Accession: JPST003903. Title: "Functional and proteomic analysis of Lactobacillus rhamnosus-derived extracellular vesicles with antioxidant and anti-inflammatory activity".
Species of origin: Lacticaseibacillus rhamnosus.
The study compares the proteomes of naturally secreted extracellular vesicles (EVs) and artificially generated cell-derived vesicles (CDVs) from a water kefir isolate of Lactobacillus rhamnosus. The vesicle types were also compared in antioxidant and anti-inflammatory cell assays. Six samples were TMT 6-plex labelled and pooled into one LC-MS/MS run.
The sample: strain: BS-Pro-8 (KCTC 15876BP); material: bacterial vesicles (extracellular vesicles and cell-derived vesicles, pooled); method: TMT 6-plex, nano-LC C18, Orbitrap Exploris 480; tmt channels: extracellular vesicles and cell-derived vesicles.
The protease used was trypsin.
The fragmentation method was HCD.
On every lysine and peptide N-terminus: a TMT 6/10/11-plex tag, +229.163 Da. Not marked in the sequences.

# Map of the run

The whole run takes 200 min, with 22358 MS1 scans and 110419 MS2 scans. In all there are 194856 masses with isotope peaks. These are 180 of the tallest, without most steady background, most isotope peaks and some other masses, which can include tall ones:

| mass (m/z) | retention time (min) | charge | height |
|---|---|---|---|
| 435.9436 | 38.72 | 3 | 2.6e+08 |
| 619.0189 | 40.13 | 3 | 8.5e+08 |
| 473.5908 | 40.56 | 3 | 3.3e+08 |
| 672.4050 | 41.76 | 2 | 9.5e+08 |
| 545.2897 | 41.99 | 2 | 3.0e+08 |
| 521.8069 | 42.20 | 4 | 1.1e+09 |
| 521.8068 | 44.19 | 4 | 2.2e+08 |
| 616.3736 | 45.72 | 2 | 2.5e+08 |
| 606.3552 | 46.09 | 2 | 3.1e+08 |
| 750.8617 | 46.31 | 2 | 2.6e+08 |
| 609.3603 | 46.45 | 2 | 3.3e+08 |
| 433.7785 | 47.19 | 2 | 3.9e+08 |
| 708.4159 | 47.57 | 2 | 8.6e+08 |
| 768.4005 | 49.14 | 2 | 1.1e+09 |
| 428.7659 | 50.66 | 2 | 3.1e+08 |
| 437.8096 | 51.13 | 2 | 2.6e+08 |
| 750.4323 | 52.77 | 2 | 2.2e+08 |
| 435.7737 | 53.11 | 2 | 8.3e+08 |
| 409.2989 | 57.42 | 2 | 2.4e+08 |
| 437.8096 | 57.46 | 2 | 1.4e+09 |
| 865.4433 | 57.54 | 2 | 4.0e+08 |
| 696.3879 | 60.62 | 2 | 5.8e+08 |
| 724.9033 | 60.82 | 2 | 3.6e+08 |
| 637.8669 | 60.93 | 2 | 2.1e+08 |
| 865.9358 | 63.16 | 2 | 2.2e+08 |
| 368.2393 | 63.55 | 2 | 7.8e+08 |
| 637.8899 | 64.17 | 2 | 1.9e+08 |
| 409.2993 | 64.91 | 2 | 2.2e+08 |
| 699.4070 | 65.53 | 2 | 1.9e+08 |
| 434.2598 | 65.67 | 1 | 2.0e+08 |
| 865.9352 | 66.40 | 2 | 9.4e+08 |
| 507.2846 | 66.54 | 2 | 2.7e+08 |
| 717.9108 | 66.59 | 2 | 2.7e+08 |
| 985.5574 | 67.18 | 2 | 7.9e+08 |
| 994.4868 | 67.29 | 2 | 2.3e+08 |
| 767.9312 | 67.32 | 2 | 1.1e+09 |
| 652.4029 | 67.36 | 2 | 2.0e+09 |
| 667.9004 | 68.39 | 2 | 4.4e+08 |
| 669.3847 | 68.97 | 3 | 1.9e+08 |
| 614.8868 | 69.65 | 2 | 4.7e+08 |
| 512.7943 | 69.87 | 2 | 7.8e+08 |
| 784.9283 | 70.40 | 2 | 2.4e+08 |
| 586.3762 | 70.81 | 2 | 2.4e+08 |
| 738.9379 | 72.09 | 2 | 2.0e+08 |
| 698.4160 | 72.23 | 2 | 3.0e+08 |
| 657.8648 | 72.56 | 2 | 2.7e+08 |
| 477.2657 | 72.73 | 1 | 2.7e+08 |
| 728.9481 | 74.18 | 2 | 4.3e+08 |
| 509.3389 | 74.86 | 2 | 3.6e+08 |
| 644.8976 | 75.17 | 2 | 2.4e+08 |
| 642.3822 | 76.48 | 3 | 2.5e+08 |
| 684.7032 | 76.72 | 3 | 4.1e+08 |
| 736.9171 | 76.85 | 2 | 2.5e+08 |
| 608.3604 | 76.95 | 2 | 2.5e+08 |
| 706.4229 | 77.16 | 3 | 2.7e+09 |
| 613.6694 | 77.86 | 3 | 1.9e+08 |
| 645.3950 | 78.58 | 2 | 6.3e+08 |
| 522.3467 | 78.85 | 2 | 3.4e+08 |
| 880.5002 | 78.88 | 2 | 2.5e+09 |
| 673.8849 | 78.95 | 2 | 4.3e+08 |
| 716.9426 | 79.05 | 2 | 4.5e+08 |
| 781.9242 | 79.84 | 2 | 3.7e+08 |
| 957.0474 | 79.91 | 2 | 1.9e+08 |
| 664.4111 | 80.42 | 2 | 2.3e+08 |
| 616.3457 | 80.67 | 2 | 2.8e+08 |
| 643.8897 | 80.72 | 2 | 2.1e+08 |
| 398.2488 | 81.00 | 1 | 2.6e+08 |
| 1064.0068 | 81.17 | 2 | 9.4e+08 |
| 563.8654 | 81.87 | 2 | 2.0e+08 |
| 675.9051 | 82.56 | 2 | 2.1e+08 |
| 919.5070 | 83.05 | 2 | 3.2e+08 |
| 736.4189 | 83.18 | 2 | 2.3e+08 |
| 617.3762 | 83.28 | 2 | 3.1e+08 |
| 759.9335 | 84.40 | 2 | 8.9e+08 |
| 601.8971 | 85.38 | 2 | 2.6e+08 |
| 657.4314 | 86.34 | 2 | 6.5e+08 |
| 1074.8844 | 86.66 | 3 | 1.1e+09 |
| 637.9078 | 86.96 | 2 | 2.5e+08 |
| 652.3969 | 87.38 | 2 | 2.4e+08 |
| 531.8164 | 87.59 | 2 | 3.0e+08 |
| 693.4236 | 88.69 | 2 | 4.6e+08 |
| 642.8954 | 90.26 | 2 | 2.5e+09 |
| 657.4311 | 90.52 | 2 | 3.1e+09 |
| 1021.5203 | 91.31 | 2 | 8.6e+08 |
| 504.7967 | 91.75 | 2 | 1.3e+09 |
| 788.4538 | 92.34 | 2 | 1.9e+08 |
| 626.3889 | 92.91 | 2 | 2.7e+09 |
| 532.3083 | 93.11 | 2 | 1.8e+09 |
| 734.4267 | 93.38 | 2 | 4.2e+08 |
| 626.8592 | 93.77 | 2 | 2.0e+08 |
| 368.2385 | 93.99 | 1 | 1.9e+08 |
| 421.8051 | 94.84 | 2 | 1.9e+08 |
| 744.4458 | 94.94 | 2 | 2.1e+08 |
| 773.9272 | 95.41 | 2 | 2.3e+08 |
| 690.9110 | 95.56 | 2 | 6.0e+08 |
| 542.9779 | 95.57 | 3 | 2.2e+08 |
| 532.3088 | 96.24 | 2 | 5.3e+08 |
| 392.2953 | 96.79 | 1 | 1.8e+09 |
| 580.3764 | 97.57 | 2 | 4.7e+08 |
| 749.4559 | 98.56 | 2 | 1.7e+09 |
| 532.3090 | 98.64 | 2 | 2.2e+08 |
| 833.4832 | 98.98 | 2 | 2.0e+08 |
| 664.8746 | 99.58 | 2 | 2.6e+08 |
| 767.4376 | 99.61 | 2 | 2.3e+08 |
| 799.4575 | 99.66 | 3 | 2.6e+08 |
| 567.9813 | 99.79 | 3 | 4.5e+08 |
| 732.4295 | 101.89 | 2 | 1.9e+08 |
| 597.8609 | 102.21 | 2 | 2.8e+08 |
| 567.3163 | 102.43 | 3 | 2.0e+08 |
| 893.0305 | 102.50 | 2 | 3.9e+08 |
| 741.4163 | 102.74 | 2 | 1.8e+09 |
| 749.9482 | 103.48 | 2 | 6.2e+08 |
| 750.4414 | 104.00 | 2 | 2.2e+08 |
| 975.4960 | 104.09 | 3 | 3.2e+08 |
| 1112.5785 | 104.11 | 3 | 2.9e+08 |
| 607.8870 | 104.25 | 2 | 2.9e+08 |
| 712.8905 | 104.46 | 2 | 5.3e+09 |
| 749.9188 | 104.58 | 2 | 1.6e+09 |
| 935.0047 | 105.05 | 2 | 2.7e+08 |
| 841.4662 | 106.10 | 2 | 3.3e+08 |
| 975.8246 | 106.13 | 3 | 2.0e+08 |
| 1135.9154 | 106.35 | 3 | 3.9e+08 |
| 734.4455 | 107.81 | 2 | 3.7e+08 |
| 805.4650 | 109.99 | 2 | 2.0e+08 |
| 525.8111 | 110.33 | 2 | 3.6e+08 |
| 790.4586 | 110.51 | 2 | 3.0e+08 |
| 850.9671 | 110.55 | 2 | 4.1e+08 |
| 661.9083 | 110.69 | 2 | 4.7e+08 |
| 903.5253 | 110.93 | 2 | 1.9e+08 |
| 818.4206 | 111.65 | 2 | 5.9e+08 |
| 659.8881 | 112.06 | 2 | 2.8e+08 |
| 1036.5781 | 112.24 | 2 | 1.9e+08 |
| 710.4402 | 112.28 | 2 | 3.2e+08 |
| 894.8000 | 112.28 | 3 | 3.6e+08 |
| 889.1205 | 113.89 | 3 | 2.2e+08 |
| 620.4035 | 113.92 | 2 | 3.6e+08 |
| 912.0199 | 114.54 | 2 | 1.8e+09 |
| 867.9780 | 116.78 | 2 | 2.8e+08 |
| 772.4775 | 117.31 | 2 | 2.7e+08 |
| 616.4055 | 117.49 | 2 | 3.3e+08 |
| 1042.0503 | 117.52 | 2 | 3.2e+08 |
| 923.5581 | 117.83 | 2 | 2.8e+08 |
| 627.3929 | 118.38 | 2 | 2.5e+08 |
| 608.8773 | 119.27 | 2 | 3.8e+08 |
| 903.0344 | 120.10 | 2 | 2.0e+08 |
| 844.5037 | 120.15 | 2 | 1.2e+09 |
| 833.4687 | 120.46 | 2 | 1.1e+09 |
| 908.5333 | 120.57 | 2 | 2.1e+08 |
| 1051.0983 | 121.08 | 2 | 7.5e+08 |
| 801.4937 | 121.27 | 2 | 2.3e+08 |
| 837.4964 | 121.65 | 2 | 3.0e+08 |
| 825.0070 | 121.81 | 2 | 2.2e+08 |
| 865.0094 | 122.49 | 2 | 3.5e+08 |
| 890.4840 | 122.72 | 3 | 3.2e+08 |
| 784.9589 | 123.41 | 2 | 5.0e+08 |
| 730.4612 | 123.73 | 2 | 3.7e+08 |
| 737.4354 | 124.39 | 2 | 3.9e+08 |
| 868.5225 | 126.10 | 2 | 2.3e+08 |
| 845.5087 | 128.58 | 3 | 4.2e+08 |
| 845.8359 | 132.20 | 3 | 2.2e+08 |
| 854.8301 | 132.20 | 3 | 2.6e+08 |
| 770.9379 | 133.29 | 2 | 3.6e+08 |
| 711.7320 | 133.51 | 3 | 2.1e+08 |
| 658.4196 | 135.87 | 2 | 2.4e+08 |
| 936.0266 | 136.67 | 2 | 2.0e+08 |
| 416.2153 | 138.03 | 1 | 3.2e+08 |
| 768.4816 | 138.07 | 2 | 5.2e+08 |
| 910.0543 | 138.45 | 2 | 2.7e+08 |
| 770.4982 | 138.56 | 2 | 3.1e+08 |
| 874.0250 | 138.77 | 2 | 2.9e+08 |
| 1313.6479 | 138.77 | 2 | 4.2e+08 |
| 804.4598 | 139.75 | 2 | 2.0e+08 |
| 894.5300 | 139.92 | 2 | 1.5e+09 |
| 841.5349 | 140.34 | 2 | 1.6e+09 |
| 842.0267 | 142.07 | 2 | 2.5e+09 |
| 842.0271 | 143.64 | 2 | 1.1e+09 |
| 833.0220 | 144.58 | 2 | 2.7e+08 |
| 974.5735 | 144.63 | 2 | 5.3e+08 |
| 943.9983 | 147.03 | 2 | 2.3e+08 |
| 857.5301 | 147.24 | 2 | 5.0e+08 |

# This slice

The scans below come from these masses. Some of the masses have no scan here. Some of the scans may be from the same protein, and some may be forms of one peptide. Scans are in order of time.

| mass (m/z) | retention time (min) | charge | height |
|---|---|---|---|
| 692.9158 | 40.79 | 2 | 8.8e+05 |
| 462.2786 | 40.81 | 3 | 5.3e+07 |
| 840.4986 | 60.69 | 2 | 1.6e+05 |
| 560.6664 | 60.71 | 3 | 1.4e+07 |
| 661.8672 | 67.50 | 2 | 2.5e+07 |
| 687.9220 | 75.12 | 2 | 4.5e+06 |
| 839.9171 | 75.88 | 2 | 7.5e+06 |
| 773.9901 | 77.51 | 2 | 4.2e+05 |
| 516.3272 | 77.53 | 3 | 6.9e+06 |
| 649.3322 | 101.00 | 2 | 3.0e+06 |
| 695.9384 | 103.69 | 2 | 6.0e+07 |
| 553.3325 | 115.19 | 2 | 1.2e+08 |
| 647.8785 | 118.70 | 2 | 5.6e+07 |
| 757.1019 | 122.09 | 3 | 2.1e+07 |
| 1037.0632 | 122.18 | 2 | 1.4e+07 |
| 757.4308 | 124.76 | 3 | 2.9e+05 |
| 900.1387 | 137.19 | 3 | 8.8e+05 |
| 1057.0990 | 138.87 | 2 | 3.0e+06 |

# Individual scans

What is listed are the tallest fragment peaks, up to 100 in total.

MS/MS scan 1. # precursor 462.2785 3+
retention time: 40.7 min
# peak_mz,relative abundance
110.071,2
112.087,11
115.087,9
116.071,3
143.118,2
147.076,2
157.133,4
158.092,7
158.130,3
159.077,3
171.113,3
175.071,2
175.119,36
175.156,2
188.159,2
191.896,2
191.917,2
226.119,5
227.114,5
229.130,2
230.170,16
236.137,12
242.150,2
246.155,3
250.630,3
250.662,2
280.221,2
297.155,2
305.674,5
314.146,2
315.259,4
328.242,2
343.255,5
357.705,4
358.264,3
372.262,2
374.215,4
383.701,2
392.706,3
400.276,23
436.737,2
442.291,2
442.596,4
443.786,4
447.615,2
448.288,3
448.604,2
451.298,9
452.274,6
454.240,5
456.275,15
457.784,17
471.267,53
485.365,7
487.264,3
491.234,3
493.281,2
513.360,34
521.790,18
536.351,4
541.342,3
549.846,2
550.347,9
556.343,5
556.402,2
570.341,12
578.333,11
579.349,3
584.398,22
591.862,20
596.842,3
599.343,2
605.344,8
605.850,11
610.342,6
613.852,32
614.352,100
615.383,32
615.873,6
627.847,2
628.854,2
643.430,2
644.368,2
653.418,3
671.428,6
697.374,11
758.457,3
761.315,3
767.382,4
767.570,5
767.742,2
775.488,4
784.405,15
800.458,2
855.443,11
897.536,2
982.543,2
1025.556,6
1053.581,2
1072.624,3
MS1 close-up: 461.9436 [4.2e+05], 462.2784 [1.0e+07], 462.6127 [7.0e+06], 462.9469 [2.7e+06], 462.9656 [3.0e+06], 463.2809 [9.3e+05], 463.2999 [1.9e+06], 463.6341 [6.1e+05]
Fragment matches:
112.087: Imm-R-NH3
143.118: int(GL-CO)
147.076: int(SS-CO)
158.092: y1-NH3
159.077: int(AS)
171.113: int(GL)
175.071: int(SS)
175.119: y1
226.119: int(PQ)
229.130: y2-NH3
230.170: intact tag
236.137: y4²⁺
242.150: int(GLA)
246.155: y2
297.155: int(PQA)
305.674: y5-NH3²⁺
315.259: a1
343.255: b1
357.705: y6²⁺
374.215: y3
392.706: y7-NH3²⁺
400.276: b2
436.737: y8²⁺
454.240: y4-NH3
456.275: precursor-H2O³⁺
457.784: b7²⁺
471.267: y4
485.365: a3
493.281: y9²⁺
513.360: b3
521.790: y10²⁺
556.402: a4
570.341: b9²⁺
584.398: b4
610.342: y5-NH3
643.430: a5
653.418: b5-H2O
671.428: b5
697.374: y6-NH3
758.457: b6
784.405: y7-NH3
855.443: y8-NH3
897.536: b7-NH3
1025.556: y10-NH3
Matches: {"LGLASSRPQAR": 0.99}

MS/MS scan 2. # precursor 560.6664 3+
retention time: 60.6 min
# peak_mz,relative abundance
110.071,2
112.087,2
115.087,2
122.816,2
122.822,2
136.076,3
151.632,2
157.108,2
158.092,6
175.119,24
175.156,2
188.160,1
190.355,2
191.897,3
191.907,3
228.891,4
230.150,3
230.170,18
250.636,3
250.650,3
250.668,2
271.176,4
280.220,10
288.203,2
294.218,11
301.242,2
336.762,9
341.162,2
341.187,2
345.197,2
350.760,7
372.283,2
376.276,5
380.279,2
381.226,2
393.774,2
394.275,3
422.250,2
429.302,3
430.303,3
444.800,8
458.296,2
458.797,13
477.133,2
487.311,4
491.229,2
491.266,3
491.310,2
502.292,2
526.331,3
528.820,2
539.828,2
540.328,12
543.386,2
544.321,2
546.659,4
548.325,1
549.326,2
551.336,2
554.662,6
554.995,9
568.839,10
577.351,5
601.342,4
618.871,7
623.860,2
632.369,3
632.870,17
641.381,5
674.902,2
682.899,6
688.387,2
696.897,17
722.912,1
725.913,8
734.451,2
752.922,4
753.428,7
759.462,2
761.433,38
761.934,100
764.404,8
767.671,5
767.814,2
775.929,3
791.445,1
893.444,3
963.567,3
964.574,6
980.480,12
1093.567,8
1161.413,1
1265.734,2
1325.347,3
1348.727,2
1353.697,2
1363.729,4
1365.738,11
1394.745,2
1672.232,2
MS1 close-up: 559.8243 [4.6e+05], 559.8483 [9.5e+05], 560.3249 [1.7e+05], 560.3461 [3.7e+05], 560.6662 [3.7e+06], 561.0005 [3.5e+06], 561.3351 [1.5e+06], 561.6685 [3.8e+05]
Fragment matches:
112.087: Imm-R-NH3
136.076: Imm-Y
157.108: y1-H2O
158.092: y1-NH3
175.119: y1
230.170: intact tag
271.176: y2-NH3
288.203: y2
294.218: b1²⁺
350.760: b2²⁺
394.275: b3²⁺
458.797: b4²⁺
540.328: b5²⁺
544.321: y4
554.662: precursor-H2O³⁺
554.995: precursor-NH3³⁺
568.839: b6²⁺
601.342: y5
623.860: b7-H2O²⁺
632.870: b7²⁺
688.387: b8-NH3²⁺
696.897: b8²⁺
764.404: y6
893.444: y7
980.480: y8
1093.567: y9
Matches: {"KISEYGQQLR": 0.99}

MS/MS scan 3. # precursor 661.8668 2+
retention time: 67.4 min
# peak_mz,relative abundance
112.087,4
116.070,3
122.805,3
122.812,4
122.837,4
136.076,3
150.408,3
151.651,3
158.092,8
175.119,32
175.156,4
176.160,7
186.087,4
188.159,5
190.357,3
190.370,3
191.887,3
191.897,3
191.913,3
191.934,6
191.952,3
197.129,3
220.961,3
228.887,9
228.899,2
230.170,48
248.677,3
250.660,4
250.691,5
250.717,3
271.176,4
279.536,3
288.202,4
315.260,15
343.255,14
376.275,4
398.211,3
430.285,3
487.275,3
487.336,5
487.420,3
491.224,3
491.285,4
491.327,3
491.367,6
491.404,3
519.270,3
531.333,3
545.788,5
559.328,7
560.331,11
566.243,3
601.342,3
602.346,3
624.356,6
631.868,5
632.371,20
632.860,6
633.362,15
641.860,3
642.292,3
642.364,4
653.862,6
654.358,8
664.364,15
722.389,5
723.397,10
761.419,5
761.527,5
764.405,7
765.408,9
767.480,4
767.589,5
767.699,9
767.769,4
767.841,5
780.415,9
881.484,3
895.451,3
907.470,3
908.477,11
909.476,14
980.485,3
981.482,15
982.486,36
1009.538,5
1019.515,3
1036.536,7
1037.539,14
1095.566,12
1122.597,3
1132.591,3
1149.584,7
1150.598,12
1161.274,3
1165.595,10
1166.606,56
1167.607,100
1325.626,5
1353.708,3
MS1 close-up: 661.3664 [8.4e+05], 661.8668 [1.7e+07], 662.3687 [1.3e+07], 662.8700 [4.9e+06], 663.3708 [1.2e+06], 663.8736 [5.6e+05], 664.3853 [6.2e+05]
Against scan 2, this peptide measures about 357.26 Da lighter. The peaks in common include that scan's y1, y2, y5, y6 and y8.
Fragment matches:
112.087: Imm-R-NH3
136.076: Imm-Y
158.092: y1-NH3
175.119: y1
230.170: intact tag
271.176: y2-NH3
288.202: y2
315.260: a1
343.255: b1
430.285: b2
531.333: a3
559.328: b3
601.342: y5
722.389: b4
764.405: y6
907.470: b6
980.485: y8
Matches: {"ISEYGQQLR": 0.90}

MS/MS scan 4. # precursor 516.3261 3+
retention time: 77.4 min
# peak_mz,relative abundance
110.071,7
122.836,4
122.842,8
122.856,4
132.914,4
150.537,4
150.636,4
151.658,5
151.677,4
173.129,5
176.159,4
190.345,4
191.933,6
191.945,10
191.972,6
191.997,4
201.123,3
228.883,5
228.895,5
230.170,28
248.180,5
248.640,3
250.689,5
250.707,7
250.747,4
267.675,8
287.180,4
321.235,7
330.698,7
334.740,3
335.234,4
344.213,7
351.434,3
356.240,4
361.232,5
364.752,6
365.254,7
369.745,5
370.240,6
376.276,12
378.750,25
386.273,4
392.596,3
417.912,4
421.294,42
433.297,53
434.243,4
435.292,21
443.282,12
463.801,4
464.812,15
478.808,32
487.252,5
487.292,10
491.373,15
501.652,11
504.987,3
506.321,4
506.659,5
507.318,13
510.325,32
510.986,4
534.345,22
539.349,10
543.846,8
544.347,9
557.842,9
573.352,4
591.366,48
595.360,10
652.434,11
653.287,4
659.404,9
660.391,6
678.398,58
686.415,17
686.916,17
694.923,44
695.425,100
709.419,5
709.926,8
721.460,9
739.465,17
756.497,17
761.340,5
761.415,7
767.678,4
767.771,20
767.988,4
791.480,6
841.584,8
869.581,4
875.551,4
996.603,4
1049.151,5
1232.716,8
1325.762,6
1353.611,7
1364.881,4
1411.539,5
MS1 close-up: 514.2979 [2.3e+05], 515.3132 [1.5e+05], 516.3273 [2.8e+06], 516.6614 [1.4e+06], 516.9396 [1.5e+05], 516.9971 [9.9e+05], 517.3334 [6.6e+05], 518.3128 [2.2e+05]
Fragment matches:
173.129: int(LS-CO)
201.123: int(LS)
230.170: intact tag
267.675: y3²⁺
287.180: y4-H2O²⁺
330.698: y5-H2O²⁺
335.234: b4²⁺
369.745: b5-H2O²⁺
370.240: b5-NH3²⁺
376.276: y1
378.750: b5²⁺
386.273: b1
433.297: y2
435.292: b6²⁺
478.808: b7²⁺
507.318: b8²⁺
510.325: precursor-H2O³⁺
534.345: y3
539.349: b3-NH3
557.842: b9²⁺
573.352: y4-H2O
591.366: y4
652.434: b4-NH3
660.391: y5-H2O
678.398: y5
739.465: b5-NH3
756.497: b5
791.480: y6
841.584: a6
869.581: b6
996.603: b8-NH3
Matches: {"RLGLSLSGTGK": 0.99}

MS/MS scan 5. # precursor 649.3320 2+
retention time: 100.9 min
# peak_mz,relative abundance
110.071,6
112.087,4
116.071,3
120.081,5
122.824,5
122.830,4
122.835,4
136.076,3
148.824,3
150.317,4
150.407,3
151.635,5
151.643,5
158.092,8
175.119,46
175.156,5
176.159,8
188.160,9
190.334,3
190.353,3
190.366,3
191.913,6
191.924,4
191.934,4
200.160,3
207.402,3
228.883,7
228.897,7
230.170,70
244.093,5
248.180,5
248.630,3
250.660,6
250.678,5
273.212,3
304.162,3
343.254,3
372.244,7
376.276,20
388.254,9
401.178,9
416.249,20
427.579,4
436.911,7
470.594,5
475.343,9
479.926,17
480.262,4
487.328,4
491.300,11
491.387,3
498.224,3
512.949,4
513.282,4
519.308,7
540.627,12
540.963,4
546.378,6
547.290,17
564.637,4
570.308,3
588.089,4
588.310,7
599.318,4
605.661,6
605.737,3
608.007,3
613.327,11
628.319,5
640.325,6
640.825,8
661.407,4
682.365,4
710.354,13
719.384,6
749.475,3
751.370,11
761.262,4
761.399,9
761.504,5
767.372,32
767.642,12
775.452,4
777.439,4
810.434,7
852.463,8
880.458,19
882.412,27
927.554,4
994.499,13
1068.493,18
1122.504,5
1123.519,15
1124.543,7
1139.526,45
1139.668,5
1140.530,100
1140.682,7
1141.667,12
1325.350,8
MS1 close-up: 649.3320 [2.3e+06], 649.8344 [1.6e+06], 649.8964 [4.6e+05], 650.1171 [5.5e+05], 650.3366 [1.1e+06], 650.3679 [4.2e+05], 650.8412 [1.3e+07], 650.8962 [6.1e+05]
Fragment matches:
112.087: Imm-R-NH3
136.076: Imm-Y
158.092: y1-NH3
175.119: y1
230.170: intact tag
304.162: y2
388.254: a1
401.178: y3-NH3
416.249: b1
513.282: y4-H2O
547.290: b2
588.310: y5
640.325: precursor-H2O²⁺
640.825: precursor-H2O²⁺ M+1
682.365: a3
710.354: b3
751.370: y6
767.372: b4
852.463: a5
880.458: b5
882.412: y7
994.499: b6
Matches: {"WMYGLNER": 0.99}

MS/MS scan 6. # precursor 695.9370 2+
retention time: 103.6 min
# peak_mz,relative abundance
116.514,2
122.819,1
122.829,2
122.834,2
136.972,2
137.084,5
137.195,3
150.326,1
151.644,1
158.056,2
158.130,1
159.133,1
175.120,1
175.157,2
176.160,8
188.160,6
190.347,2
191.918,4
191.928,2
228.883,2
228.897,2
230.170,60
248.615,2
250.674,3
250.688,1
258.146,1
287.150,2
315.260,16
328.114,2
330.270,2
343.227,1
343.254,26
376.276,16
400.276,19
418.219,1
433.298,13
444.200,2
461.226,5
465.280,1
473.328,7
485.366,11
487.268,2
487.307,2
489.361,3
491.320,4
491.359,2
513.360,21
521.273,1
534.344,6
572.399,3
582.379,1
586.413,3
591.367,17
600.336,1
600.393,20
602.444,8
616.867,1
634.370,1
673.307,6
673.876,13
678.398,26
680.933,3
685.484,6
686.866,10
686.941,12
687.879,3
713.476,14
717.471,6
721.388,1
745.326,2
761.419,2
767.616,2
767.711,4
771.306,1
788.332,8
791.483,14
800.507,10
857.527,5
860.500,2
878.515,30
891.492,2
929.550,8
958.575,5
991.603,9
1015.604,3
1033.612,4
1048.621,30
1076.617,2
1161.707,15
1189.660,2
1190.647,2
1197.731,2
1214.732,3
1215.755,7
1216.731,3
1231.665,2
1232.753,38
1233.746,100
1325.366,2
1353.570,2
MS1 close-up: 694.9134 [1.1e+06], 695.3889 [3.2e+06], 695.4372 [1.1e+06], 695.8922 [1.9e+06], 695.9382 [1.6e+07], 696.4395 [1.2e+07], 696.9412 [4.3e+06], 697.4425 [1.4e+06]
Relative to scan 4, the neutral mass is about 156.10 Da lighter. Shared peaks include that scan's y1, y2, y3, y4, y5 and y6. Moved by the same mass: scan 4's b5 to 600.393 (b4 here), b6 to 713.476 (b5 here).
Fragment matches:
230.170: intact tag
258.146: int(GLS)
315.260: a1
343.254: b1
376.276: y1
400.276: b2
433.298: y2
485.366: a3
513.360: b3
534.344: y3
572.399: a4
582.379: b4-H2O
591.367: y4
600.393: b4
678.398: y5
685.484: a5
713.476: b5
791.483: y6
800.507: b6
857.527: b7
860.500: y7-H2O
878.515: y7
958.575: b8
991.603: y8
1015.604: b9
1048.621: y9
Matches: {"LGLSLSGTGK": 0.99}

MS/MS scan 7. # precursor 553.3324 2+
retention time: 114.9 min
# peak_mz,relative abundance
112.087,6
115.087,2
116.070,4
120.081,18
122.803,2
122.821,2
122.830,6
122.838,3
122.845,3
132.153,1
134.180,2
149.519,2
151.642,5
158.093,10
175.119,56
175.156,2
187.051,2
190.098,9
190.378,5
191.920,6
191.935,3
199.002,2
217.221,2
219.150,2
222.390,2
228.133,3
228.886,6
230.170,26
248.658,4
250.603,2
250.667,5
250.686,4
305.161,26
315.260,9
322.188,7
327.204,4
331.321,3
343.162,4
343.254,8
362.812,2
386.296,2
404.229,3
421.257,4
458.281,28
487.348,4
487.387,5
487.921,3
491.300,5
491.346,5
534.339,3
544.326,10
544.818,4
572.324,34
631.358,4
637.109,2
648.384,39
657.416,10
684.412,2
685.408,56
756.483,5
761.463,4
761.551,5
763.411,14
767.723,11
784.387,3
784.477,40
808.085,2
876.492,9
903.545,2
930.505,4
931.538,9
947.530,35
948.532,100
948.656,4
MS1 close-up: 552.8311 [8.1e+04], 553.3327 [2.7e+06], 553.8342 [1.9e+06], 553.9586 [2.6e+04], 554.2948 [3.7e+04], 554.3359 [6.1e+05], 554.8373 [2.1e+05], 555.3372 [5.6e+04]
Fragment matches:
112.087: Imm-R-NH3
120.081: Imm-F
158.093: y1-NH3
175.119: y1
228.133: int(NL)
230.170: intact tag
305.161: y2-NH3
315.260: a1
322.188: y2
327.204: int(NLV)
343.162: int(DNL)
343.254: b1
404.229: y3-NH3
421.257: y3
458.281: b2
534.339: y4
544.326: precursor-H2O²⁺
544.818: precursor-NH3²⁺
572.324: b3
631.358: y5-NH3
648.384: y5
657.416: a4
685.408: b4
756.483: a5
763.411: y6
784.477: b5
903.545: a6
931.538: b6
Matches: {"LDNLVFR": 0.99}

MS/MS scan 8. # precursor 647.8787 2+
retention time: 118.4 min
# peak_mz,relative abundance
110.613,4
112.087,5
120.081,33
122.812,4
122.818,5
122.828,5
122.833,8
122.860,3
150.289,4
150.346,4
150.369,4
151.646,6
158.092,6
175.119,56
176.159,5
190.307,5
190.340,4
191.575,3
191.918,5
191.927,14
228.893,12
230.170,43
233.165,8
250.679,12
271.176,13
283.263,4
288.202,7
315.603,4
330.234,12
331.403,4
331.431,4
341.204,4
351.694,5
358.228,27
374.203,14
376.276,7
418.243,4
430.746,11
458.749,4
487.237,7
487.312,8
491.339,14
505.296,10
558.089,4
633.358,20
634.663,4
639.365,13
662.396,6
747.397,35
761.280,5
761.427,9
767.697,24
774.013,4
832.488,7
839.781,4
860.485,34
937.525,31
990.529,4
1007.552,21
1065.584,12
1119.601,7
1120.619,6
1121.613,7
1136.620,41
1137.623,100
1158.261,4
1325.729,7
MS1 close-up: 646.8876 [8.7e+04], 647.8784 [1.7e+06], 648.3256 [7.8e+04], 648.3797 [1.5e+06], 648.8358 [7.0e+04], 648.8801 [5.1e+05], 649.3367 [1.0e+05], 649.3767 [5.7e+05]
Fragment matches:
112.087: Imm-R-NH3
120.081: Imm-F
158.092: y1-NH3
175.119: y1
230.170: intact tag
271.176: y2-NH3
288.202: y2
330.234: a1
358.228: b1
418.243: y3-NH3
505.296: b2
633.358: b3
639.365: precursor-NH3²⁺
662.396: y5
747.397: b4
832.488: a5
860.485: b5
937.525: y7
990.529: b6-NH3
1007.552: b6
Matches: {"QFQNLFLR": 0.99}

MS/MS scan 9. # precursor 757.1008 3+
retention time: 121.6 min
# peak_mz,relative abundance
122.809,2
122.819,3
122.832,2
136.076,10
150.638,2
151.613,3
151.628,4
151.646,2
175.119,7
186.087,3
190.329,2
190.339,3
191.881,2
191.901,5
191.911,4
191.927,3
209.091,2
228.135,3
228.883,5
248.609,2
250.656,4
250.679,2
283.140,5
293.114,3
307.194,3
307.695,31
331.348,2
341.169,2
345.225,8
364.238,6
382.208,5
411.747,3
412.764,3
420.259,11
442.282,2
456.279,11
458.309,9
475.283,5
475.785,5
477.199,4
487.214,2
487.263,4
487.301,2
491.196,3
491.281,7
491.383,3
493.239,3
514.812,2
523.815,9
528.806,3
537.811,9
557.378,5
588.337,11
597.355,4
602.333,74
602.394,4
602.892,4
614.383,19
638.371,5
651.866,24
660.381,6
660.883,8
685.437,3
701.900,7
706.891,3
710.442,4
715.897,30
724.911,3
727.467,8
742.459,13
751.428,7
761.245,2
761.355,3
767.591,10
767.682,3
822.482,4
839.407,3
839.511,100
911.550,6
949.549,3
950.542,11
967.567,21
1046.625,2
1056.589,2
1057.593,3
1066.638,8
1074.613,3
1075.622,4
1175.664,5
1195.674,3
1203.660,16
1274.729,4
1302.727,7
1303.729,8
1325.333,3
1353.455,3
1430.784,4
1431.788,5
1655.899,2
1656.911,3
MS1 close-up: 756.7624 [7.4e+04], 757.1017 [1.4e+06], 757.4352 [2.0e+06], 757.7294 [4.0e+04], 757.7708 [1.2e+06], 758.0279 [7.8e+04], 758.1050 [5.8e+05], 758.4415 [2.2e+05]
Fragment matches:
136.076: Imm-Y
175.119: y1
186.087: int(GQ)
228.135: int(VQ)
283.140: int(QPG)
293.114: int(YE)
307.695: b3²⁺
345.225: y3
364.238: b4²⁺
382.208: int(VQPG)
411.747: y8-NH3²⁺
412.764: b5²⁺
420.259: y8²⁺
456.279: b6²⁺
458.309: y4
477.199: int(PSYE)
528.806: b7-H2O²⁺
537.811: b7²⁺
557.378: y5
597.355: b3-NH3
602.333: b8²⁺
614.383: b3
651.866: b9²⁺
685.437: y6
706.891: b10-H2O²⁺
710.442: b4-NH3
715.897: b10²⁺
727.467: b4
742.459: y7
751.428: precursor-NH3³⁺
822.482: y8-NH3
839.511: y8
911.550: b6
950.542: y9-NH3
967.567: y9
1046.625: a7
1057.593: b7-NH3
1066.638: y10
1074.613: b7
1075.622: b7 M+1
1175.664: a8
1195.674: y11
1203.660: b8
1274.729: a9
1302.727: b9
1303.729: b9 M+1
1430.784: b10
1431.788: b10 M+1
1655.899: y15
1656.911: y15 M+1
Matches: {"RLDIPSYEVQPGQVIGLR": 0.99}

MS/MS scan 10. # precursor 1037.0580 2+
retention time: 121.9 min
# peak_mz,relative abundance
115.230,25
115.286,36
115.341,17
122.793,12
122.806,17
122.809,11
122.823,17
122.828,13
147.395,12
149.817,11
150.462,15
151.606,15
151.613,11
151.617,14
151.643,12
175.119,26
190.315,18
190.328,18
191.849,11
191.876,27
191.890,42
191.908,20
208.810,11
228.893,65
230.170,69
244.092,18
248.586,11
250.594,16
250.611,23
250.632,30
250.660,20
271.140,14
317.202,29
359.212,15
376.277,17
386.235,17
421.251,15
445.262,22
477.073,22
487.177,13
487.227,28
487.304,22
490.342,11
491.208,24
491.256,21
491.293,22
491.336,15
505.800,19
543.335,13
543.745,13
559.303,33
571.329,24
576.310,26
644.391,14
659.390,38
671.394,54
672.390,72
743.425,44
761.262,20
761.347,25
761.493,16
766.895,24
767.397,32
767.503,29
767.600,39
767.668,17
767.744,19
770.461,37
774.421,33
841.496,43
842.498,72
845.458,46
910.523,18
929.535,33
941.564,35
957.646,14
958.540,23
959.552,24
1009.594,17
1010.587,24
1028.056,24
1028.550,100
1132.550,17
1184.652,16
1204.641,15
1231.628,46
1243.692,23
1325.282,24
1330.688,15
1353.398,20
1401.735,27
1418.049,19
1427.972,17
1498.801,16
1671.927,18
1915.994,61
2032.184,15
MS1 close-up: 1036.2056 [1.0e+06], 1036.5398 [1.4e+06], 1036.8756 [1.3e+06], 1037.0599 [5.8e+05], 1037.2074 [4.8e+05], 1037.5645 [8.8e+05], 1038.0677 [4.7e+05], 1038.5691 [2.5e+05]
Fragment matches:
175.119: y1
230.170: intact tag
317.202: b1
445.262: b2
559.303: b3
576.310: y5
644.391: a4
672.390: b4
743.425: b5
842.498: b6
941.564: b7
1028.056: precursor-H2O²⁺
1028.550: precursor-NH3²⁺
1132.550: y10
1184.652: b9
1231.628: y11
1330.688: y12
1401.735: y13
Matches: {"SQNLAVVNEAIENTVSR": 0.99}

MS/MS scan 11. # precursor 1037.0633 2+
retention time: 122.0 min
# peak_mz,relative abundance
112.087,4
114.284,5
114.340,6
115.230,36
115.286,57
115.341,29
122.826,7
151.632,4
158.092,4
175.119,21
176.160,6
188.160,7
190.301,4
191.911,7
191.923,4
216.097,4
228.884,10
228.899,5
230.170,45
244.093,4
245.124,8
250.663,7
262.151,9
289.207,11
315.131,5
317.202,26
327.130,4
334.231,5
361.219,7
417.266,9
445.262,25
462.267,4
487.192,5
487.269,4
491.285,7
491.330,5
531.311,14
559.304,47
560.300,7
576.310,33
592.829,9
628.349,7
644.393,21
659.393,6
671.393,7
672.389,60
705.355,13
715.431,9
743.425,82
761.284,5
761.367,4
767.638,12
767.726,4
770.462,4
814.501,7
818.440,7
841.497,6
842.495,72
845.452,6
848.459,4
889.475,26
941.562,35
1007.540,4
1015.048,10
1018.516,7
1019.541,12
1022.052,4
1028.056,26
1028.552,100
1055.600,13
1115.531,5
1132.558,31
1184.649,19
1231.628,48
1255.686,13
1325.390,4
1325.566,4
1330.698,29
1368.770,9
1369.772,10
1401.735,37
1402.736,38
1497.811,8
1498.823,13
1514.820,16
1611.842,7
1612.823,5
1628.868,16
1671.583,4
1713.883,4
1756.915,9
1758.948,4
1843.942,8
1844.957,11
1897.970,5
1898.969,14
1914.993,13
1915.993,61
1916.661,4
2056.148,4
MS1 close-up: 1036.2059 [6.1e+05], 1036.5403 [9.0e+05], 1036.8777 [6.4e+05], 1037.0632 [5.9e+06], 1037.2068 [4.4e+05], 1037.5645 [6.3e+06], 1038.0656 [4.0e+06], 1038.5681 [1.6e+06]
Same precursor as scan 10 and at about the same time. Recurring here: that scan's b7, b9, y1, y5, y10, y11, y12 and y13.
Fragment matches:
112.087: Imm-R-NH3
158.092: y1-NH3
175.119: y1
216.097: int(NT)
230.170: intact tag
244.093: int(NE)
245.124: y2-NH3
262.151: y2
289.207: a1
315.131: int(NEA)
317.202: b1
361.219: y3
417.266: a2
445.262: b2
462.267: y4
531.311: a3
559.304: b3
576.310: y5
644.393: a4
672.389: b4
705.355: y6
715.431: a5
743.425: b5
814.501: a6
818.440: y7
842.495: b6
889.475: y8
941.562: b7
1018.516: y9
1028.056: precursor-H2O²⁺
1028.552: precursor-NH3²⁺
1055.600: b8
1115.531: y10-NH3
1132.558: y10
1184.649: b9
1231.628: y11
1255.686: b10
1330.698: y12
1368.770: b11
1369.772: b11 M+1
1401.735: y13
1402.736: y13 M+1
1497.811: b12
1498.823: b12 M+1
1514.820: y14
1611.842: b13
1628.868: y15
1756.915: y16
Matches: {"SQNLAVVNEAIENTVSR": 0.99}

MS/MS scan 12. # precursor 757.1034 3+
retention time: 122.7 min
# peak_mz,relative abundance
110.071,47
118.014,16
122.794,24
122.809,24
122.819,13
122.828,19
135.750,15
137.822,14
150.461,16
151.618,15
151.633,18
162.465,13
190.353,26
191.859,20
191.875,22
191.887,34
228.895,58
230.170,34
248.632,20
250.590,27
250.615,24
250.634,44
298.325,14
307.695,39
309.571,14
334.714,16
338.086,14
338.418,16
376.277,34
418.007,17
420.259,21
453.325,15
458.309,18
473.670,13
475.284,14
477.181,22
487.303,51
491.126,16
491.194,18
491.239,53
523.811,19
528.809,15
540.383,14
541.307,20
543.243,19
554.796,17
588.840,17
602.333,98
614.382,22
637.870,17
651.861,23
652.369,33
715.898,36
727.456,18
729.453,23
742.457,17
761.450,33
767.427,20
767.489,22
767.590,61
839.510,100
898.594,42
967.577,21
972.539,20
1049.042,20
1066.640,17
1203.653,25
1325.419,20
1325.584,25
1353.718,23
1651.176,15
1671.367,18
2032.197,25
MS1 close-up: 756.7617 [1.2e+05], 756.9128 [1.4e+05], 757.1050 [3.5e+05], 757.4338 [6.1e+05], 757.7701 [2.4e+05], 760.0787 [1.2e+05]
The same precursor as scan 9. Recurring here: scan 9's b9²⁺, b10²⁺, y4, y7, y8, y8²⁺, y9 and y10.
Fragment matches:
230.170: intact tag
307.695: b3²⁺
420.259: y8²⁺
458.309: y4
528.809: b7-H2O²⁺
602.333: b8²⁺
614.382: b3
651.861: b9²⁺
652.369: b9²⁺ M+1
715.898: b10²⁺
742.457: y7
839.510: y8
967.577: y9
1066.640: y10
1203.653: b8
Matches: {"RLDIPSYEVQPGQVIGLR": 0.90}

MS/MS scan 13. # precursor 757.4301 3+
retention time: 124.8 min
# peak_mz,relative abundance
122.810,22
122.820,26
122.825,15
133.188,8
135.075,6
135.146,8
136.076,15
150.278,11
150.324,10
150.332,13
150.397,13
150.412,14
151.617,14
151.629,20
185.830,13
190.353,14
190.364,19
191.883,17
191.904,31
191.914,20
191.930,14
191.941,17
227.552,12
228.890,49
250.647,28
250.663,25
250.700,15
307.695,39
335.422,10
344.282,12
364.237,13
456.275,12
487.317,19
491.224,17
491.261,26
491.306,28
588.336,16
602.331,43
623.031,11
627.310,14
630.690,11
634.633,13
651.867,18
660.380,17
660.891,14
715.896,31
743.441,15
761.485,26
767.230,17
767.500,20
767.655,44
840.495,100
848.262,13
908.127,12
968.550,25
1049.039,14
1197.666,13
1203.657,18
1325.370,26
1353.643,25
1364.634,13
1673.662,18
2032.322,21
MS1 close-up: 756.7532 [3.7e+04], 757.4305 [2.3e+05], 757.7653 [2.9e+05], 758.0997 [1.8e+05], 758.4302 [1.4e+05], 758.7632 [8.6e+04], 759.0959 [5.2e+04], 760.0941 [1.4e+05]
Compared with scan 12, this peptide measures about 0.98 Da heavier. Recurring here: scan 12's b3²⁺, b8, b8²⁺, b9²⁺ and b10²⁺. Shifted by that mass: scan 12's y7 to 743.441, y8 to 840.495, y9 to 968.550.
Fragment matches:
136.076: Imm-Y
307.695: b3²⁺
364.237: b4²⁺
456.275: b6²⁺
602.331: b8²⁺
651.867: b9²⁺
715.896: b10²⁺
743.441: y7
840.495: y8
968.550: y9
1203.657: b8
Matches: {"RLDIPSYEVQPGQ[Deamidated]VIGLR": 0.80}

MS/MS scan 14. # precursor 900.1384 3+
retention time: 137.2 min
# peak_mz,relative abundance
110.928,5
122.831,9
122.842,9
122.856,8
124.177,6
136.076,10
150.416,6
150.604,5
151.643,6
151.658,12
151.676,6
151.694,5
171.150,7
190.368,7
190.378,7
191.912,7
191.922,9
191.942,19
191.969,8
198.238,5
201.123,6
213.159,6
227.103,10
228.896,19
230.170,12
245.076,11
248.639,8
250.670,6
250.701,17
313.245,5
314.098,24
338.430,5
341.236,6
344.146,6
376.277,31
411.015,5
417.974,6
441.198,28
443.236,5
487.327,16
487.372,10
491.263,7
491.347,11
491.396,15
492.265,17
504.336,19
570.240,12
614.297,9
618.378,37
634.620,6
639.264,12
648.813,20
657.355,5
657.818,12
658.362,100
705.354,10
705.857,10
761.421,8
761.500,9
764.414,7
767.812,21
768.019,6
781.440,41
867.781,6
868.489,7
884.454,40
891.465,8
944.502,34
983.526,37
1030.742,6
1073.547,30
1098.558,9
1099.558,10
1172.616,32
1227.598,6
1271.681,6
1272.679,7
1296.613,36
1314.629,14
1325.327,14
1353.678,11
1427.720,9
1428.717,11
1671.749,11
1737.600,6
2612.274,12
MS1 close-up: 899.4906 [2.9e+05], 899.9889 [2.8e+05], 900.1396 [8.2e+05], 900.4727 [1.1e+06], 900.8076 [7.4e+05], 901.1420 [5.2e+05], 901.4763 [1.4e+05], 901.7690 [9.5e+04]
Fragment matches:
136.076: Imm-Y
201.123: int(SL)
213.159: int(LV)
227.103: int(EP)
230.170: intact tag
245.076: int(DE)
344.146: int(EVD)
376.277: y1
441.198: int(PEVD)
504.336: y2
570.240: int(PEVDE)
618.378: y3
658.362: b4
764.414: y4-NH3
781.440: y4
884.454: b6
944.502: y5
983.526: b7
1073.547: y6
1098.558: b8
1099.558: b8 M+1
1172.616: y7
1227.598: b9
1271.681: y8
1272.679: y8 M+1
1296.613: b10-H2O
1314.629: b10
1427.720: b11
1428.717: b11 M+1
Matches: {"GELEPEVDESLVVEYYNQK": 0.99}

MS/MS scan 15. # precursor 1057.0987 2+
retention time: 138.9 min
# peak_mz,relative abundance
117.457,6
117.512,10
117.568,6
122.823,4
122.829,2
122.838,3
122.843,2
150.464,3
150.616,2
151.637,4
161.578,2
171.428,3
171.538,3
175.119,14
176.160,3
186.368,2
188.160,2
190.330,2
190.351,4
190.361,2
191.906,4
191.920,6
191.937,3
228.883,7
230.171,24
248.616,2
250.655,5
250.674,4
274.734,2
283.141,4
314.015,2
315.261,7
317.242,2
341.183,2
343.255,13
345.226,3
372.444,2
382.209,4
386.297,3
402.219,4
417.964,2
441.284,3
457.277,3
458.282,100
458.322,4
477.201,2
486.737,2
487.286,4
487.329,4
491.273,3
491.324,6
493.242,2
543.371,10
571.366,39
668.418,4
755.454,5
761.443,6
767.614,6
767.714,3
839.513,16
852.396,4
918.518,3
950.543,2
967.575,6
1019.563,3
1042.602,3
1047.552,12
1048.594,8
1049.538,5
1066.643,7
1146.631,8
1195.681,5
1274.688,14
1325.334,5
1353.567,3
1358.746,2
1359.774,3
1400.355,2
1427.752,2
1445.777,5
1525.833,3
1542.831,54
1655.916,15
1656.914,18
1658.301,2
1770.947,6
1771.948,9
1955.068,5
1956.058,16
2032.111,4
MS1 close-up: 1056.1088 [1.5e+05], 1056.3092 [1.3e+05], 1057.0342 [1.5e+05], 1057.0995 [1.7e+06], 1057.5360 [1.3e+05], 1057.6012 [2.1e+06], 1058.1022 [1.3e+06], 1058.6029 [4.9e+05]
Compared with scan 9, this peptide measures about 156.10 Da lighter. The peaks in common include that scan's y1, y3, y8, y9, y10 and y11. Moved by the same mass: scan 9's b3 to 458.282 (b2 here), b4 to 571.366 (b3 here), b6 to 755.454 (b5 here), b7 to 918.518 (b6 here), b8 to 1047.552 (b7 here).
Fragment matches:
175.119: y1
230.171: intact tag
283.141: int(QPG)
315.261: a1
343.255: b1
345.226: y3
382.209: int(VQPG)
441.284: y4-NH3
458.282: b2
477.201: int(PSYE)
543.371: a3
571.366: b3
668.418: b4
755.454: b5
839.513: y8
918.518: b6
950.543: y9-NH3
967.575: y9
1019.563: a7
1047.552: b7
1048.594: precursor-NH3²⁺
1066.643: y10
1146.631: b8
1195.681: y11
1274.688: b9
1358.746: y12
1427.752: y13-H2O
1445.777: y13
1542.831: y14
1770.947: y16
1771.948: y16 M+1
Matches: {"LDIPSYEVQPGQVIGLR": 0.99}

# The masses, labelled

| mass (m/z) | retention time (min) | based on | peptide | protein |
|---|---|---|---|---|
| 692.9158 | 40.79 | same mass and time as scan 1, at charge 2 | LGLASSRPQAR | rpsD |
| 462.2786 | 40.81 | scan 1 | LGLASSRPQAR | rpsD |
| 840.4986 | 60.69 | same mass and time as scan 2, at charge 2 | KISEYGQQLR | rpsD |
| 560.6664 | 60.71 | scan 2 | KISEYGQQLR | rpsD |
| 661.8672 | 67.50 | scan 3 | ISEYGQQLR | rpsD |
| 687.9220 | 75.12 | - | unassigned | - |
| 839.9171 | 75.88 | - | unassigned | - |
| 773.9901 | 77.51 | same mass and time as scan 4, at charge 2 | RLGLSLSGTGK | rpsD |
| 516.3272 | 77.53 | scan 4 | RLGLSLSGTGK | rpsD |
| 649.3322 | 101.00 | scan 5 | WMYGLNER | rpsD |
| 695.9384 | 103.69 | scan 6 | LGLSLSGTGK | rpsD |
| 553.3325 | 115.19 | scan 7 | LDNLVFR | rpsD |
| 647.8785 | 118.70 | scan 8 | QFQNLFLR | rpsD |
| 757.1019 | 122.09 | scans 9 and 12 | RLDIPSYEVQPGQVIGLR | rpsD |
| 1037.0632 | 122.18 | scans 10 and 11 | SQNLAVVNEAIENTVSR | rpsD |
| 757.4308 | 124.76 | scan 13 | RLDIPSYEVQPGQ[Deamidated]VIGLR (uncertain) | rpsD, if the peptide is right |
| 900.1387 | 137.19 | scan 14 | GELEPEVDESLVVEYYNQK | rpsD |
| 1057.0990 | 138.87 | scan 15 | LDIPSYEVQPGQVIGLR | rpsD |

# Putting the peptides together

- Scans 1, 2, 3, 4, 5, 6, 7, 8, 9, 10, 11, 12, 14 and 15: 12 peptides of Small ribosomal subunit protein uS4 (rpsD, A0A0D6UAV8). These scans cover residues 14-24, 43-52, 59-74, 95-112, 126-143, 146-162 and 184-202 of its 203 residues. Scan 13 may belong here too.